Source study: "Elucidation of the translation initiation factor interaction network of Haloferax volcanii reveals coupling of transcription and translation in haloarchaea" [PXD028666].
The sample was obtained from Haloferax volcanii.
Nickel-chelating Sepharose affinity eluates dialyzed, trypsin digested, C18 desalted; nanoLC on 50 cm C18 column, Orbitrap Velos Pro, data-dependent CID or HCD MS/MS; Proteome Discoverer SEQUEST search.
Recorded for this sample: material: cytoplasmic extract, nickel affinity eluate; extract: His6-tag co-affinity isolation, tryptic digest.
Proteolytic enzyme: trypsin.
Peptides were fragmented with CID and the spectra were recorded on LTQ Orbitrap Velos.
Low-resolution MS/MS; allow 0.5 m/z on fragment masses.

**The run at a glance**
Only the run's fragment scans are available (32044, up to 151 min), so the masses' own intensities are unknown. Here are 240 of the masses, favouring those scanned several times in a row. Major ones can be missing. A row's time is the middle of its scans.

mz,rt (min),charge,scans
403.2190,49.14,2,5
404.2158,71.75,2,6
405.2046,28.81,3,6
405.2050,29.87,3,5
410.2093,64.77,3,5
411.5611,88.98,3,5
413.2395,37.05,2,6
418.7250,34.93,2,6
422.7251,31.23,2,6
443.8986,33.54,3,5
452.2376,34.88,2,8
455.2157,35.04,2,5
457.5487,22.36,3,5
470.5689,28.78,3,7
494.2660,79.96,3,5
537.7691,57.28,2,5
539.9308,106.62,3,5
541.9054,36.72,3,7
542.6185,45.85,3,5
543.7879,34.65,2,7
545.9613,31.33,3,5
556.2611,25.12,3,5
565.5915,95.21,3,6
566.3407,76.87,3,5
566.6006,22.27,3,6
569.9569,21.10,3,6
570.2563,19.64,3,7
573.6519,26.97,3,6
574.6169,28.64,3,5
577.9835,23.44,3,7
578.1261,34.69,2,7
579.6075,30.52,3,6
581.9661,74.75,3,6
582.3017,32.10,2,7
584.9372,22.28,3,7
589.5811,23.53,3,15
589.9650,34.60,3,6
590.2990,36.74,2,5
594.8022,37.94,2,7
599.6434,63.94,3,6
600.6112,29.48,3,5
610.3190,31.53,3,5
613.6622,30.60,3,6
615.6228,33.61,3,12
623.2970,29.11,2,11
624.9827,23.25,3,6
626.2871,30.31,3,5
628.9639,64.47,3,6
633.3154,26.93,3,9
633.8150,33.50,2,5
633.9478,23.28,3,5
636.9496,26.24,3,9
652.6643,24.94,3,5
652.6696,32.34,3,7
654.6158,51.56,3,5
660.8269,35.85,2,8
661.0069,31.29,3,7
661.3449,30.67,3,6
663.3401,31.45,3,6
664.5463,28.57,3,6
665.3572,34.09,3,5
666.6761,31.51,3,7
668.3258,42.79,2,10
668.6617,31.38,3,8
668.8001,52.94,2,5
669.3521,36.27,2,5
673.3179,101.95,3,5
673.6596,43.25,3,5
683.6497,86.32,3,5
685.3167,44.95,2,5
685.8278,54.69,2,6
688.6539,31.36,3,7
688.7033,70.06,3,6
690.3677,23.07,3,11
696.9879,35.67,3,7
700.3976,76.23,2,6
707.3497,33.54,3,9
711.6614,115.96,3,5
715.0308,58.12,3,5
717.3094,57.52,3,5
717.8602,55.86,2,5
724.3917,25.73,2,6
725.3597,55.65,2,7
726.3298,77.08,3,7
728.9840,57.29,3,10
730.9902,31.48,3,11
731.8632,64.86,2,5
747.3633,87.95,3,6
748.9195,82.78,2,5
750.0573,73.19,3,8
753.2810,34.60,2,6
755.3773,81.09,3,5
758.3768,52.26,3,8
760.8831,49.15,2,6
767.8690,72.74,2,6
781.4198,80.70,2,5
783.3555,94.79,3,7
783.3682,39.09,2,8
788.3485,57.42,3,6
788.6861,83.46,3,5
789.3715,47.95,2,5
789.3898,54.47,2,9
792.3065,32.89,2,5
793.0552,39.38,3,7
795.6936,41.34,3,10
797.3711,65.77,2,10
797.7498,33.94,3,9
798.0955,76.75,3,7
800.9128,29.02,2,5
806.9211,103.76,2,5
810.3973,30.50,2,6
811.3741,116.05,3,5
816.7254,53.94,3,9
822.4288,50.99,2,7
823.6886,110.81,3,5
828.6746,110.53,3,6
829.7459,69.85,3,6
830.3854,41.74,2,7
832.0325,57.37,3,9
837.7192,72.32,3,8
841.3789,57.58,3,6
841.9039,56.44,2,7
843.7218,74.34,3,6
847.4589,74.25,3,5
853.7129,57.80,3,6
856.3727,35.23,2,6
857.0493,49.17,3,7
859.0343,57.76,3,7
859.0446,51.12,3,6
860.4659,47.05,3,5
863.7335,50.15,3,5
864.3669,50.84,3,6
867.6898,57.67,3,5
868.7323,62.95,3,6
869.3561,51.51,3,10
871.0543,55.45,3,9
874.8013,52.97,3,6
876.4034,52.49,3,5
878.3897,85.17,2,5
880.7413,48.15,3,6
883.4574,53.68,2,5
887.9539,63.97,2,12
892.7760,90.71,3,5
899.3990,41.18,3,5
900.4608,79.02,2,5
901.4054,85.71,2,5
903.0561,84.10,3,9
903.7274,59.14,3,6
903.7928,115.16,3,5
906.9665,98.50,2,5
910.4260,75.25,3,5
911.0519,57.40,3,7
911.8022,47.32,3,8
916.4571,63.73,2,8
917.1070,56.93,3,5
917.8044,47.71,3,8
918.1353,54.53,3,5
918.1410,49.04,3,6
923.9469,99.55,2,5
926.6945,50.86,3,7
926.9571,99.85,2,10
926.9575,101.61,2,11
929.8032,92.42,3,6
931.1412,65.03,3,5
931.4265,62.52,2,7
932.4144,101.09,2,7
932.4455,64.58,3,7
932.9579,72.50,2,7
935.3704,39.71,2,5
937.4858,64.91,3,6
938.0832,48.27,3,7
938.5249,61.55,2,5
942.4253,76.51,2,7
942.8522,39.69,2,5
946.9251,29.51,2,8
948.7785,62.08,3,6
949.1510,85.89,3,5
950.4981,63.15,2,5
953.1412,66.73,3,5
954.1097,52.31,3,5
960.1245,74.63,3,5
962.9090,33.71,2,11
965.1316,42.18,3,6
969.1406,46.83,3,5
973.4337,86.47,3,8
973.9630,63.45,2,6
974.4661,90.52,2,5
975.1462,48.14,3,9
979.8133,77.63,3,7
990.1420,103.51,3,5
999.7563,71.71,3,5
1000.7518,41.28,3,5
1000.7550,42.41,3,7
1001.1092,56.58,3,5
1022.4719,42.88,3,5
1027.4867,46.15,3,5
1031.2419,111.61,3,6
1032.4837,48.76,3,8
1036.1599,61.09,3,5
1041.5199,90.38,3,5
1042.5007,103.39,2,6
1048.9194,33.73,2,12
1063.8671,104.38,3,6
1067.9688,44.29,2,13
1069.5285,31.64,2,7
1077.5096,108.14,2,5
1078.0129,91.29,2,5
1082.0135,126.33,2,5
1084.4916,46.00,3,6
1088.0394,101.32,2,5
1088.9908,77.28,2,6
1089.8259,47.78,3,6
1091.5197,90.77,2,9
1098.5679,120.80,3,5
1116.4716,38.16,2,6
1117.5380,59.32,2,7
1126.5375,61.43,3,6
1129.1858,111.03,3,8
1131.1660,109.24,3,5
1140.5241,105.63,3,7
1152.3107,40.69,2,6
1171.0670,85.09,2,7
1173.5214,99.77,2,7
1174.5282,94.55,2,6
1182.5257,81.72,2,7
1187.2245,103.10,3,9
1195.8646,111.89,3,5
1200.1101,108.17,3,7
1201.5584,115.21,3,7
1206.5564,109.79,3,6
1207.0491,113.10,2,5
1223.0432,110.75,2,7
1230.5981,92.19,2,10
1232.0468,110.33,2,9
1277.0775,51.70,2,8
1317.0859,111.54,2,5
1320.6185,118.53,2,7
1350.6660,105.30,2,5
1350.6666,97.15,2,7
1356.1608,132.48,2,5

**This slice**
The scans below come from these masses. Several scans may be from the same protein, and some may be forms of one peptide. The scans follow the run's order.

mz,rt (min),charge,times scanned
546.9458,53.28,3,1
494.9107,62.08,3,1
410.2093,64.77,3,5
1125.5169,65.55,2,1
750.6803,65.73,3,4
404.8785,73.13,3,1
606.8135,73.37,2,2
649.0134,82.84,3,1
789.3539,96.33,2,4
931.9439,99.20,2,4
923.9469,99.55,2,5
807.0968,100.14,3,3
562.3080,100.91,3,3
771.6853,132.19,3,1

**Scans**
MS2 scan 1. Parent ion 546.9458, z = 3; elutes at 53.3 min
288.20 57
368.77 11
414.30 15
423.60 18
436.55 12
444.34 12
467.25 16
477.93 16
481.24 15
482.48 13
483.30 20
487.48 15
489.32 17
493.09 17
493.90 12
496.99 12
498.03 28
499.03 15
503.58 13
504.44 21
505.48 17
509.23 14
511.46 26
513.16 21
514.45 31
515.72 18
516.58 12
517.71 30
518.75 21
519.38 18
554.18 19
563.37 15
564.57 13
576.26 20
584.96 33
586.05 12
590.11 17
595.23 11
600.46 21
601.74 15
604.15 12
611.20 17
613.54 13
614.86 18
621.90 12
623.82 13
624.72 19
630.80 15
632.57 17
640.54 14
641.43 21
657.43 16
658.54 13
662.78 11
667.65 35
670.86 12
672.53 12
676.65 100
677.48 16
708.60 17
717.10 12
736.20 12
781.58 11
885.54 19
Candidate peptides:
1. RAADDAGIDLHTDLR (prob. 60%)
From: Universal stress protein (JK351_03640, A0A8T5BZ07), if the peptide is right
Assigned peaks: 288.20 (y2), 504.44 (y4), 641.43 (y5), 613.54 (y11++), 670.86 (y12++), 414.30 (b4), 600.46 (b6), 657.43 (b7), 885.54 (b9), 676.65 (b13++), 667.65 (b13-H2O++)

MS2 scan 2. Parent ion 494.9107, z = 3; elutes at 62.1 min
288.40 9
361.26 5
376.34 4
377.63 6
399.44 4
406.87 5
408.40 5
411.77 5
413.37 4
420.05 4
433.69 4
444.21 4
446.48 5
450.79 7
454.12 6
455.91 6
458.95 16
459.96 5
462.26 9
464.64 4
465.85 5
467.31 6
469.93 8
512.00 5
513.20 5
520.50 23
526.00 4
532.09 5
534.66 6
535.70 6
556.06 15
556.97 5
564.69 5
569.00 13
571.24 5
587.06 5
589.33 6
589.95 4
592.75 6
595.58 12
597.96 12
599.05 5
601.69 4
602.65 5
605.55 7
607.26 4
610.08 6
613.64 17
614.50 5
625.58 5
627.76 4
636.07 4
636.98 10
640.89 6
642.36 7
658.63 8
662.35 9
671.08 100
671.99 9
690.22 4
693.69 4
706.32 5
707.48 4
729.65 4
Candidate peptides:
1. AADDAGIDLHTDLR (prob. 99%)
From: Universal stress protein (JK351_03640, A0A8T5BZ07)
Assigned peaks: 288.40 (y2), 520.50 (y9++), 556.06 (y10++), 613.64 (y11++), 671.08 (y12++), 444.21 (b5)

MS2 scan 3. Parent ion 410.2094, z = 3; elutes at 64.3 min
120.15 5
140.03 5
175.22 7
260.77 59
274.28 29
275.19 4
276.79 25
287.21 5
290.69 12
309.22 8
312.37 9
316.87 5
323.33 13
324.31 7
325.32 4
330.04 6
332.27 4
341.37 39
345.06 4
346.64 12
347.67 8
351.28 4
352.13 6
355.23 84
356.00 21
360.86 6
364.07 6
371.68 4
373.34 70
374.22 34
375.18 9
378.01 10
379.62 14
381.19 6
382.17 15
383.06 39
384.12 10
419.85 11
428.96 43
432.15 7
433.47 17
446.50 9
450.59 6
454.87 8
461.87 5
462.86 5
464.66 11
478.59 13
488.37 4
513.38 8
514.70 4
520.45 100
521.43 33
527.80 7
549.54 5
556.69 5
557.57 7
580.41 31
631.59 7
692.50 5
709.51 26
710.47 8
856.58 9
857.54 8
Candidate peptides:
1. M[Oxidation]REFEFVVR (prob. 99%)
From: Helix-turn-helix domain-containing protein (JK351_18535, A0A8T5C8S0)
Assigned peaks: 175.22 (y1), 274.28 (y2), 373.34 (y3), 520.45 (y4), 260.77 (y4++), 580.41 (b4), 290.69 (b4++), 709.51 (b5), 355.23 (b5++), 856.58 (b6), 428.96 (b6++), 478.59 (b7++), 527.80 (b8++), 287.21 (b2-NH3), 419.85 (b6-H2O++), 521.43 (y4 isotope), 710.47 (b5 isotope)

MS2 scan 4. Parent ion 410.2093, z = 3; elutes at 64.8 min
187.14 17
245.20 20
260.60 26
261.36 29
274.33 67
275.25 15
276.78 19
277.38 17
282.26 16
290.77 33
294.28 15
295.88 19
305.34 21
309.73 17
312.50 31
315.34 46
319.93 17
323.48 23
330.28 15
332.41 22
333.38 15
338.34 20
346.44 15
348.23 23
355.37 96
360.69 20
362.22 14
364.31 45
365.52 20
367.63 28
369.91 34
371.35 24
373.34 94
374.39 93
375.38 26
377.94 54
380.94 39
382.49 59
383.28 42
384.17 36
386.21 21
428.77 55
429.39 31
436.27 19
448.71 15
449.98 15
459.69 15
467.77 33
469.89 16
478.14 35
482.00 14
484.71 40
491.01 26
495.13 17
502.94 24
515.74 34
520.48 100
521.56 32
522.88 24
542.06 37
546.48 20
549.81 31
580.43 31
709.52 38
Same precursor as scan 3 and at about the same time. Recurring here: that scan's b4, b4++, b5, b6++, y2, y3 and y4.
Candidate peptides:
1. M[Oxidation]REFEFVVR (prob. 90%)
From: Helix-turn-helix domain-containing protein (JK351_18535, A0A8T5C8S0)
Assigned peaks: 274.33 (y2), 373.34 (y3), 520.48 (y4), 580.43 (b4), 290.77 (b4++), 709.52 (b5), 428.77 (b6++), 355.37 (b5++ or y3-H2O), 521.56 (y4 isotope)

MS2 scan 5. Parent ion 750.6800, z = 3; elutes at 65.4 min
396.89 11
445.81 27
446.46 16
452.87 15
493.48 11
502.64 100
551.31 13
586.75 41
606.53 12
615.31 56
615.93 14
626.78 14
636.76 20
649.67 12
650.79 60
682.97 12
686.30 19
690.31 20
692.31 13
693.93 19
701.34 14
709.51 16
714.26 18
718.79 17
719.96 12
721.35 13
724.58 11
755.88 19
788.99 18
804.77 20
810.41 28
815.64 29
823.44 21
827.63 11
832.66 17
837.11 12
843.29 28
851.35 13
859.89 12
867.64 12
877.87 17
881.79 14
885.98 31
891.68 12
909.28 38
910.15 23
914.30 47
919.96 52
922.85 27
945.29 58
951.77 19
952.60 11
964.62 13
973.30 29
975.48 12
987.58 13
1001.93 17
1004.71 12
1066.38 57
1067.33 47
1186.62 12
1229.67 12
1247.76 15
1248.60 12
Candidate peptides:
1. HSDRPVVVLPAGADDDGDAGGET (prob. 99%)
From: Universal stress protein (JK351_03640, A0A8T5BZ07)
Assigned peaks: 721.35 (y8), 692.31 (b6), 445.81 (b8++), 502.64 (b9++), 586.75 (b11++), 615.31 (b12++), 650.79 (b13++), 851.35 (b17++), 909.28 (b18++), 973.30 (b20++), 1066.38 (b22++)

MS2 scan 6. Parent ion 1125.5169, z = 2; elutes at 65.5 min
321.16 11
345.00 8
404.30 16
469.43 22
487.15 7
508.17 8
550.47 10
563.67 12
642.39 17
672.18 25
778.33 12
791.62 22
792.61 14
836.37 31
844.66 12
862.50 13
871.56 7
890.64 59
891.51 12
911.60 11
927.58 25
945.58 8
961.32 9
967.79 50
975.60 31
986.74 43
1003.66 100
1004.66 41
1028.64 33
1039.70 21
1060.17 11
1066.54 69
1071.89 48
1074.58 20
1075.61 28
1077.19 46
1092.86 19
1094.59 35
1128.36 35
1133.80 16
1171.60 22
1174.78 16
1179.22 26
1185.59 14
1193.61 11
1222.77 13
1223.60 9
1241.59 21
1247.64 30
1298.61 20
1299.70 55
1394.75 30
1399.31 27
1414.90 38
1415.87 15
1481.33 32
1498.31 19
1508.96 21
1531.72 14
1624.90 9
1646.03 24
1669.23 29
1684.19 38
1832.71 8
Candidate peptides:
1. HSDRPVVVLPAGADDDGDAGGET (prob. 90%)
From: Universal stress protein (JK351_03640, A0A8T5BZ07)
Assigned peaks: 836.37 (y9), 1247.64 (y14), 791.62 (b7), 890.64 (b8), 1003.66 (b9), 1171.60 (b11), 1299.70 (b13), 1414.90 (b14), 345.00 (y4-H2O), 986.74 (b9-NH3), 862.50 (a8), 975.60 (a9), 792.61 (b7 isotope), 891.51 (b8 isotope), 1004.66 (b9 isotope), 1415.87 (b14 isotope)

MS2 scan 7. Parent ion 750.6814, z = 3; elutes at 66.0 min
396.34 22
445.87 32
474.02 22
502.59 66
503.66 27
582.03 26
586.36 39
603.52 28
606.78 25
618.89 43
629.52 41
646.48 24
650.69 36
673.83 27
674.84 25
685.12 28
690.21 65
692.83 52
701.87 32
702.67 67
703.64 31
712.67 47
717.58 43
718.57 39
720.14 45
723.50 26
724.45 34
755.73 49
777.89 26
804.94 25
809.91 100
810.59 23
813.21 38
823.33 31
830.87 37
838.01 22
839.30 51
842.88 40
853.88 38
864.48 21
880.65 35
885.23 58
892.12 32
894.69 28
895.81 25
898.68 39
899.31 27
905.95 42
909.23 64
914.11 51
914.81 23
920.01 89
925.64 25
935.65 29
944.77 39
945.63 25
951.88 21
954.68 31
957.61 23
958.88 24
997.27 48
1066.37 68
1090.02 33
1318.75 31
Same precursor as scan 5. The peaks in common include scan 5's b8++, b9++, b11++, b13++, b18++ and b22++.
Candidate peptides:
1. HSDRPVVVLPAGADDDGDAGGET (prob. 90%)
From: Universal stress protein (JK351_03640, A0A8T5BZ07)
Assigned peaks: 396.34 (b7++), 445.87 (b8++), 502.59 (b9++), 586.36 (b11++), 650.69 (b13++), 823.33 (b16++), 909.23 (b18++), 944.77 (b19++), 1066.37 (b22++), 935.65 (b19-H2O++)

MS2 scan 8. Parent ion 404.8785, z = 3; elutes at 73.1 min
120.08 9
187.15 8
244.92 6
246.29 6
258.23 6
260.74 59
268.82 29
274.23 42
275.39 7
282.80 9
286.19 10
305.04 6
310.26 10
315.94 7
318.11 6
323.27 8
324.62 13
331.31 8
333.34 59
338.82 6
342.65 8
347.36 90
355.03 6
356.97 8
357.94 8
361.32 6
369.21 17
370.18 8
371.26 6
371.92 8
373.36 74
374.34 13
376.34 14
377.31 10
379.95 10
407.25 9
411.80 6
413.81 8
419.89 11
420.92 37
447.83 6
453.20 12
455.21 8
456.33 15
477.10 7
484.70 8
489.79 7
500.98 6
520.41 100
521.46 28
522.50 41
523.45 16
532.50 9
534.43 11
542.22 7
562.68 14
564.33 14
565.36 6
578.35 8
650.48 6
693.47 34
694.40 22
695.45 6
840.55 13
Compared with scan 4, the neutral mass is about 15.99 Da lighter. Shared peaks include scan 4's y2, y3 and y4. Moved by the same mass, divided by the ion's charge: scan 4's b4 to 564.33, b4++ to 282.80, b5 to 693.47, b6++ to 420.92.
Candidate peptides:
1. MREFEFVVR (prob. 95%)
From: Helix-turn-helix domain-containing protein (JK351_18535, A0A8T5C8S0)
Assigned peaks: 274.23 (y2), 373.36 (y3), 520.41 (y4), 260.74 (y4++), 564.33 (b4), 282.80 (b4++), 693.47 (b5), 347.36 (b5++), 840.55 (b6), 420.92 (b6++), 532.50 (y8-H2O++), 411.80 (b6-H2O++), 120.08 (immonium F), 374.34 (y3 isotope), 521.46 (y4 isotope), 565.36 (b4 isotope)

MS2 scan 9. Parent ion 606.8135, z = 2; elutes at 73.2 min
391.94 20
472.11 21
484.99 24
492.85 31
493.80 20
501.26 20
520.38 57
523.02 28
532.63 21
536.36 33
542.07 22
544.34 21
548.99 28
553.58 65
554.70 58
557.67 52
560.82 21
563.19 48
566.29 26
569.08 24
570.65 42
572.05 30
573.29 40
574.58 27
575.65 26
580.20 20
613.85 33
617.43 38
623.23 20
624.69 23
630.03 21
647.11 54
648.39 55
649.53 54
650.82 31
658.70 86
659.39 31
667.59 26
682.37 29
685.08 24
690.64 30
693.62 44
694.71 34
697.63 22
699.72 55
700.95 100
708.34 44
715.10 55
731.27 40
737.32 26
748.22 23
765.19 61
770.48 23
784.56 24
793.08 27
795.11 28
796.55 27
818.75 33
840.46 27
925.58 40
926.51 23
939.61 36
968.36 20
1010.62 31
Candidate peptides:
1. MREFEFVVR (prob. 90%)
From: Helix-turn-helix domain-containing protein (JK351_18535, A0A8T5C8S0)
Assigned peaks: 520.38 (y4), 649.53 (y5), 796.55 (y6), 925.58 (y7), 840.46 (b6), 939.61 (b7), 926.51 (y7 isotope)

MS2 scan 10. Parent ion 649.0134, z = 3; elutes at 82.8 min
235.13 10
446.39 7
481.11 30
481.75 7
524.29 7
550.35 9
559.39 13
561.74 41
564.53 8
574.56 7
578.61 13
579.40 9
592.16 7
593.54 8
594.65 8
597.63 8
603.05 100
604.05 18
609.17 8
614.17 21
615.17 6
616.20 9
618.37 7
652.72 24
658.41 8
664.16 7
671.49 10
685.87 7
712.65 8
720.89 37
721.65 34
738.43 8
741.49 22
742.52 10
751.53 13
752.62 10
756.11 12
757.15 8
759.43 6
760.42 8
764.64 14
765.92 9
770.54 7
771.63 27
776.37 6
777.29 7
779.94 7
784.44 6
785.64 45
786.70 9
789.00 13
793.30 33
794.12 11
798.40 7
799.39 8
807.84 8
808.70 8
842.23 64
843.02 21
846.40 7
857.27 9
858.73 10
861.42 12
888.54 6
Candidate peptides:
1. YVLEHVGPGVIFESSRR (prob. 99%)
From: Helix-turn-helix domain-containing protein (JK351_18535, A0A8T5C8S0)
Assigned peaks: 603.05 (y11++), 652.72 (y12++), 481.11 (y13+++), 785.64 (y14++), 842.23 (y15++), 561.74 (y15+++), 741.49 (b6), 798.40 (b7), 764.64 (b14++), 807.84 (b15++), 235.13 (a2), 720.89 (y13++ or b13++), 742.52 (b6 isotope)

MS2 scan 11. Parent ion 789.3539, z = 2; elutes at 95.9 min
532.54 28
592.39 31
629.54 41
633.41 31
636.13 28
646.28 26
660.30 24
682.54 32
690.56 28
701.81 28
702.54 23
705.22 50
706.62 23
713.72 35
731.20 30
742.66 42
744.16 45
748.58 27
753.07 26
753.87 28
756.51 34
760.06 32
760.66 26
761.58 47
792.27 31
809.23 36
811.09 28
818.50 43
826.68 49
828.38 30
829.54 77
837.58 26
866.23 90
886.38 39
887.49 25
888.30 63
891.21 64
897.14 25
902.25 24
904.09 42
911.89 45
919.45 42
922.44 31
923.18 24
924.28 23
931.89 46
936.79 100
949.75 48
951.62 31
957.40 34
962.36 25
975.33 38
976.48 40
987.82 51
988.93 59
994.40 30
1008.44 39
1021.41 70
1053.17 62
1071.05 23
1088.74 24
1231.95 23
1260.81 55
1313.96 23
Candidate peptides:
1. TAEDLVMSQLGDPDS (prob. 90%)
From: Helix-turn-helix domain-containing protein (JK351_18535, A0A8T5C8S0)
Assigned peaks: 818.50 (y8), 949.75 (y9), 629.54 (b6), 760.66 (b7), 1088.74 (b10), 1260.81 (b12)

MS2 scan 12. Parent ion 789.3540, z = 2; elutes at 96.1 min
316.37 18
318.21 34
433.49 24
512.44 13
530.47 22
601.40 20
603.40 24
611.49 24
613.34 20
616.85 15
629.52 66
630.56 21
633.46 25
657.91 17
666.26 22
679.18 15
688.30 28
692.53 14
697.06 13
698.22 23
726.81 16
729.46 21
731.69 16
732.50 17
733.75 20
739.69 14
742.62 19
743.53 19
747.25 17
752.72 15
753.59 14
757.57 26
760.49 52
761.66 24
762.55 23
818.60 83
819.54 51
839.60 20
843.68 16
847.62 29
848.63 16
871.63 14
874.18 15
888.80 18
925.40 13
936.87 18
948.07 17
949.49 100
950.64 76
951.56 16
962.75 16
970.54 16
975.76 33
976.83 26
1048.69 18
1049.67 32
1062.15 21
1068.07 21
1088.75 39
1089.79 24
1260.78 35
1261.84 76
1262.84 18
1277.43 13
The same precursor as scan 11 and at about the same time. The peaks in common include scan 11's b6, b7, b10, b12, y8 and y9.
Candidate peptides:
1. TAEDLVMSQLGDPDS (prob. 99%)
From: Helix-turn-helix domain-containing protein (JK351_18535, A0A8T5C8S0)
Assigned peaks: 318.21 (y3), 433.49 (y4), 603.40 (y6), 731.69 (y7), 818.60 (y8), 949.49 (y9), 1048.69 (y10), 530.47 (b5), 629.52 (b6), 760.49 (b7), 847.62 (b8), 975.76 (b9), 1088.75 (b10), 1260.78 (b12), 512.44 (b5-H2O), 611.49 (b6-H2O), 742.62 (b7-H2O), 601.40 (a6), 630.56 (b6 isotope), 761.66 (b7 isotope), 819.54 (y8 isotope), 848.63 (b8 isotope), 950.64 (y9 isotope), 1089.79 (b10 isotope)

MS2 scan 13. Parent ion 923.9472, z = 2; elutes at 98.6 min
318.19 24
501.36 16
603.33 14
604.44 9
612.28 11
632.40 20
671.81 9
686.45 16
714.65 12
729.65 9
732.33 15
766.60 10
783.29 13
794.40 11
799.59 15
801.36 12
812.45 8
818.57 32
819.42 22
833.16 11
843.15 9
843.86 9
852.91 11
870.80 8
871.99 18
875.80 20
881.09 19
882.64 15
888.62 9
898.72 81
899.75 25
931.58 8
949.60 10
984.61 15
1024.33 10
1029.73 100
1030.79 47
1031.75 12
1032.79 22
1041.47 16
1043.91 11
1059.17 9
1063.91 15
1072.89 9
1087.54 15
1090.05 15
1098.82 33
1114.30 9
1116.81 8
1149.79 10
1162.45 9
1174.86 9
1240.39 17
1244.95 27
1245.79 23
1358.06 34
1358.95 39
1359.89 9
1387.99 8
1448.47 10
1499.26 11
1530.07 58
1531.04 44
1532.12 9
Relative to scan 12, this peptide measures about 269.19 Da heavier. The peaks in common include that scan's y3, y6, y8 and y9. Moved by the same mass: scan 12's b5 to 799.59 (b7 here), b6 to 898.72 (b8 here), b7 to 1029.73 (b9 here), b8 to 1116.81 (b10 here), b9 to 1244.95 (b11 here).
Candidate peptides:
1. LRTAEDLVMSQLGDPDS (prob. 99%)
From: Helix-turn-helix domain-containing protein (JK351_18535, A0A8T5C8S0)
Assigned peaks: 318.19 (y3), 603.33 (y6), 818.57 (y8), 949.60 (y9), 686.45 (b6), 799.59 (b7), 898.72 (b8), 1029.73 (b9), 1116.81 (b10), 1244.95 (b11), 1358.06 (b12), 1530.07 (b14), 931.58 (y9-H2O), 1387.99 (y13-H2O), 1098.82 (b10-H2O), 870.80 (a8), 819.42 (y8 isotope), 899.75 (b8 isotope), 1030.79 (b9 isotope), 1245.79 (b11 isotope), 1531.04 (b14 isotope)

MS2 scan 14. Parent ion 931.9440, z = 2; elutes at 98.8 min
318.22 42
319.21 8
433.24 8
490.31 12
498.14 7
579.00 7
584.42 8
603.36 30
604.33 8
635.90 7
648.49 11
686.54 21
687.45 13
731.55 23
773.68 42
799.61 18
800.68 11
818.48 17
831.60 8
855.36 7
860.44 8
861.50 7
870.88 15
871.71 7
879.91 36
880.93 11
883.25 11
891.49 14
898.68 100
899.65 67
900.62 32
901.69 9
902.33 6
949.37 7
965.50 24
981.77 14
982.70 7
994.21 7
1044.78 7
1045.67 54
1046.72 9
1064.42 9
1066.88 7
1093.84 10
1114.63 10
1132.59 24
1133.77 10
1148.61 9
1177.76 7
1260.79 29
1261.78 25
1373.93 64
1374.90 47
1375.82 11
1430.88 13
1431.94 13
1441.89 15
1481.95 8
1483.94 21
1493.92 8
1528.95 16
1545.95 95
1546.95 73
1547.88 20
Compared with scan 13, this peptide measures about 15.99 Da heavier. Recurring here: scan 13's b6, b7, b8, y3, y6 and y8. Moved by the same mass: that scan's b9 to 1045.67, b10 to 1132.59, b11 to 1260.79, b12 to 1373.93, b14 to 1545.95.
Candidate peptides:
1. LRTAEDLVM[Oxidation]SQLGDPDS (prob. 99%)
From: Helix-turn-helix domain-containing protein (JK351_18535, A0A8T5C8S0)
Assigned peaks: 318.22 (y3), 433.24 (y4), 490.31 (y5), 603.36 (y6), 731.55 (y7), 818.48 (y8), 965.50 (y9), 1177.76 (y11), 686.54 (b6), 799.61 (b7), 898.68 (b8), 1045.67 (b9), 1132.59 (b10), 1260.79 (b11), 1373.93 (b12), 1430.88 (b13), 1545.95 (b14), 773.68 (b14++), 879.91 (b16++), 1114.63 (b10-H2O), 1528.95 (b14-NH3), 604.33 (y6 isotope), 800.68 (b7 isotope), 899.65 (b8 isotope), 1046.72 (b9 isotope), 1133.77 (b10 isotope), 1261.78 (b11 isotope), 1374.90 (b12 isotope), 1431.94 (b13 isotope), 1546.95 (b14 isotope)

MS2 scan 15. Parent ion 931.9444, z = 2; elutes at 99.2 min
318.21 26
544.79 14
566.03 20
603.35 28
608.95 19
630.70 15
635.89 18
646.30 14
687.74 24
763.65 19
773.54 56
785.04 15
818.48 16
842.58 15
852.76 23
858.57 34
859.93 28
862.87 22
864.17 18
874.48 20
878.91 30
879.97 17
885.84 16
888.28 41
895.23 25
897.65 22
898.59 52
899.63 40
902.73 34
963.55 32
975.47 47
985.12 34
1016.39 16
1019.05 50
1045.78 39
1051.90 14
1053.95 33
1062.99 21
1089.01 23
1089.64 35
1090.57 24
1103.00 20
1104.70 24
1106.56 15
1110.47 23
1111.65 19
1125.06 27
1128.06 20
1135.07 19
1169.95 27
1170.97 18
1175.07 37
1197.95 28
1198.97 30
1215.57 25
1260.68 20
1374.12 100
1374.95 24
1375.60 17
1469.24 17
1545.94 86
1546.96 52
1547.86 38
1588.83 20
Same precursor as scan 14 and at about the same time. The peaks in common include scan 14's b8, b9, b11, b14, b14++, y3, y6 and y8.
Candidate peptides:
1. LRTAEDLVM[Oxidation]SQLGDPDS (prob. 90%)
From: Helix-turn-helix domain-containing protein (JK351_18535, A0A8T5C8S0)
Assigned peaks: 318.21 (y3), 603.35 (y6), 818.48 (y8), 898.59 (b8), 1045.78 (b9), 1260.68 (b11), 687.74 (b12++), 1545.94 (b14), 773.54 (b14++), 1546.96 (b14 isotope)

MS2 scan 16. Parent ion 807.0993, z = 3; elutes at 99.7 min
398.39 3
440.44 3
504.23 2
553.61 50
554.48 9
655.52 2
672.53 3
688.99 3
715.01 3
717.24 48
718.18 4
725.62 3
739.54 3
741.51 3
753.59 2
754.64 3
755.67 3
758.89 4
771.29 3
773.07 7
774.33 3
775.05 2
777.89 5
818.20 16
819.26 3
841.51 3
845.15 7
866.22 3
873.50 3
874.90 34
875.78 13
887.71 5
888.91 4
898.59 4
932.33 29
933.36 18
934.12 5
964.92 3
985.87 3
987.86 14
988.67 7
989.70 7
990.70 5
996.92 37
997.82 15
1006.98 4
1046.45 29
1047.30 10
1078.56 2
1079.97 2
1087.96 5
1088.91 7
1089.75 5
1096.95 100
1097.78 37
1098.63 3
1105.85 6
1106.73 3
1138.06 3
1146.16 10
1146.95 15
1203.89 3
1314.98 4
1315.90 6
Candidate peptides:
1. KVTVEDLSDVLDVPRSTVQYR (prob. 99%)
From: Helix-turn-helix domain-containing protein (JK351_18535, A0A8T5C8S0)
Assigned peaks: 753.59 (y6), 553.61 (y9++), 717.24 (y12++), 818.20 (y14++), 874.90 (y15++), 932.33 (y16++), 996.92 (y17++), 1046.45 (y18++), 1096.95 (y19++), 1146.16 (y20++), 672.53 (b6)

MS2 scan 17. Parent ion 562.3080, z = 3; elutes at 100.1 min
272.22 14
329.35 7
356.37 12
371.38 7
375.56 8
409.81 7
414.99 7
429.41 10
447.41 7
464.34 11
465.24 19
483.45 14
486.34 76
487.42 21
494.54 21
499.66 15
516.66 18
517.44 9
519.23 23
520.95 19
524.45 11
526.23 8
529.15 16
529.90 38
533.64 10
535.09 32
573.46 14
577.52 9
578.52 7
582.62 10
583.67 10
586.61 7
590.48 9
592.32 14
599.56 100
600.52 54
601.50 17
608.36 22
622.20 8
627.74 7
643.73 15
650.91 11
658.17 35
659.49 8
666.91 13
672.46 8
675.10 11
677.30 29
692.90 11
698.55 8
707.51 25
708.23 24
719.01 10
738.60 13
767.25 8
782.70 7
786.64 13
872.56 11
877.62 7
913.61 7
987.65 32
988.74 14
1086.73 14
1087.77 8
Candidate peptides:
1. KVTVEDLSDVLDVPR (prob. 99%)
From: Helix-turn-helix domain-containing protein (JK351_18535, A0A8T5C8S0)
Assigned peaks: 272.22 (y2), 371.38 (y3), 486.34 (y4), 599.56 (y5), 698.55 (y6), 329.35 (b3), 672.46 (b6), 872.56 (b8), 987.65 (b9), 494.54 (b9++), 1086.73 (b10), 658.17 (b12++), 707.51 (b13++), 535.09 (b10-H2O++), 487.42 (y4 isotope), 988.74 (b9 isotope), 1087.77 (b10 isotope)

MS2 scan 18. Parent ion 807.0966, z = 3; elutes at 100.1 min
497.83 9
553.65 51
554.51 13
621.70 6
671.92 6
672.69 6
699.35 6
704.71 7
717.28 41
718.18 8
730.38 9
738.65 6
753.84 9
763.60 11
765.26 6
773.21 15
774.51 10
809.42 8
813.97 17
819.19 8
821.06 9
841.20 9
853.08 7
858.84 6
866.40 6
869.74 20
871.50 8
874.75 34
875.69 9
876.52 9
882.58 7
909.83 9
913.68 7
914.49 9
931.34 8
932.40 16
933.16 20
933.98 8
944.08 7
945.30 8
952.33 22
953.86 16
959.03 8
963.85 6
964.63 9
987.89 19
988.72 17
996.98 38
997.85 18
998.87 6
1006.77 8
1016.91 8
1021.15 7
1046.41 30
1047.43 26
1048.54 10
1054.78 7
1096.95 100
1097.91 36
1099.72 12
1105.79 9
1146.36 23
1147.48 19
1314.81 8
Same precursor as scan 16 and at about the same time. The peaks in common include that scan's y9++, y12++, y15++, y16++, y17++, y18++, y19++ and y20++.
Candidate peptides:
1. KVTVEDLSDVLDVPRSTVQYR (prob. 99%)
From: Helix-turn-helix domain-containing protein (JK351_18535, A0A8T5C8S0)
Assigned peaks: 1006.77 (y8), 1105.79 (y9), 553.65 (y9++), 717.28 (y12++), 774.51 (y13++), 874.75 (y15++), 932.40 (y16++), 996.98 (y17++), 1046.41 (y18++), 1096.95 (y19++), 1146.36 (y20++), 1314.81 (b12)

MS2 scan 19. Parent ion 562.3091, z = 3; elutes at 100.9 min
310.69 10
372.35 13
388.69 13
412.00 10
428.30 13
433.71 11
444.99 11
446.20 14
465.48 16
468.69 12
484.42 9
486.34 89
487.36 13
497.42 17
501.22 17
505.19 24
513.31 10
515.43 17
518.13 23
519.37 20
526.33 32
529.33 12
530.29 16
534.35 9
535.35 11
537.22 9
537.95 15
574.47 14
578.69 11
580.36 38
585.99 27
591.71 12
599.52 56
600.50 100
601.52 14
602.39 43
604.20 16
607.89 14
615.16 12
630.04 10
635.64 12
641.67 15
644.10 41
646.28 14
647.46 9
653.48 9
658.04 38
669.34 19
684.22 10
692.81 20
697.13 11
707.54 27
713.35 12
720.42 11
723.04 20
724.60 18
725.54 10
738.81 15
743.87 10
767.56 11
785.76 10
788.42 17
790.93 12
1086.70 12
Same precursor as scan 17. Shared peaks include scan 17's b10, b12++, b13++, y4 and y5.
Candidate peptides:
1. KVTVEDLSDVLDVPR (prob. 90%)
From: Helix-turn-helix domain-containing protein (JK351_18535, A0A8T5C8S0)
Assigned peaks: 486.34 (y4), 599.52 (y5), 428.30 (b4), 1086.70 (b10), 600.50 (b11++), 658.04 (b12++), 707.54 (b13++), 487.36 (y4 isotope)

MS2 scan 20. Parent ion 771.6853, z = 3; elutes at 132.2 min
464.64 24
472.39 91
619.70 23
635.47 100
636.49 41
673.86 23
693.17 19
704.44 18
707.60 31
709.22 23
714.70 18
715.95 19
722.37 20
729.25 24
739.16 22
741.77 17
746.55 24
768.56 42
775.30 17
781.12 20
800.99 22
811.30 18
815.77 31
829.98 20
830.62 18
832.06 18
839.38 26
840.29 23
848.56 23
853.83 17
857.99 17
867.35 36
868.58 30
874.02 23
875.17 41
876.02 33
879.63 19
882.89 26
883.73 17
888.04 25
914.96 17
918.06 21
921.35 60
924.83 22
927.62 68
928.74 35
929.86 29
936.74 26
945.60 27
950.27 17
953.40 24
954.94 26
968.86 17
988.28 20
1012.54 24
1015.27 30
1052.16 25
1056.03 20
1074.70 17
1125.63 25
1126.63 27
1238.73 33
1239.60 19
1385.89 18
Candidate peptides:
1. FSEGTDELMDLFYEYPSLR isolated at M+1 (prob. 80%)
From: Helix-turn-helix domain-containing protein (JK351_18535, A0A8T5C8S0), if the peptide is right
Assigned peaks: 472.39 (y4), 635.47 (y5), 927.62 (y7), 1074.70 (y8), 879.63 (b8), 1125.63 (b10), 1238.73 (b11), 775.30 (b13++), 921.35 (b15++), 746.55 (y6-H2O), 636.49 (y5 isotope), 928.74 (y7 isotope), 1239.60 (b11 isotope)

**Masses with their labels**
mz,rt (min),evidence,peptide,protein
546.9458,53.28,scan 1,RAADDAGIDLHTDLR (uncertain),"Universal stress protein (A0A8T5BZ07), if the peptide is right"
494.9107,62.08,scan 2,AADDAGIDLHTDLR,Universal stress protein (A0A8T5BZ07)
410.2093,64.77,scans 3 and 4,M[Oxidation]REFEFVVR,Helix-turn-helix domain-containing protein (A0A8T5C8S0)
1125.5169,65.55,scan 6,HSDRPVVVLPAGADDDGDAGGET,Universal stress protein (A0A8T5BZ07)
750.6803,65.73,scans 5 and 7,HSDRPVVVLPAGADDDGDAGGET,Universal stress protein (A0A8T5BZ07)
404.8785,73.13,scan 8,MREFEFVVR,Helix-turn-helix domain-containing protein (A0A8T5C8S0)
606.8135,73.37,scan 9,MREFEFVVR,Helix-turn-helix domain-containing protein (A0A8T5C8S0)
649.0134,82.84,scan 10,YVLEHVGPGVIFESSRR,Helix-turn-helix domain-containing protein (A0A8T5C8S0)
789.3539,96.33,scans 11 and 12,TAEDLVMSQLGDPDS,Helix-turn-helix domain-containing protein (A0A8T5C8S0)
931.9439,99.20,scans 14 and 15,LRTAEDLVM[Oxidation]SQLGDPDS,Helix-turn-helix domain-containing protein (A0A8T5C8S0)
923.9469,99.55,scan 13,LRTAEDLVMSQLGDPDS,Helix-turn-helix domain-containing protein (A0A8T5C8S0)
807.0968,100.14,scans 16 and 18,KVTVEDLSDVLDVPRSTVQYR,Helix-turn-helix domain-containing protein (A0A8T5C8S0)
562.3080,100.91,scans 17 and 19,KVTVEDLSDVLDVPR,Helix-turn-helix domain-containing protein (A0A8T5C8S0)
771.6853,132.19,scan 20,FSEGTDELMDLFYEYPSLR isolated at M+1 (uncertain),"Helix-turn-helix domain-containing protein (A0A8T5C8S0), if the peptide is right"

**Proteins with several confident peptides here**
- Scans 2, 5, 6 and 7: 2 peptides of Universal stress protein (JK351_03640, A0A8T5BZ07). These scans cover residues 75-88 and 134-156 of its 156 residues. Scan 1 may belong here too.
- Scans 3, 4, 8, 9, 10, 11, 12, 13, 14, 15, 16, 17, 18 and 19: 6 peptides of Helix-turn-helix domain-containing protein (JK351_18535, A0A8T5C8S0). These scans cover residues 1-9, 110-126 and 202-239 of its 239 residues. Scan 20 may belong here too.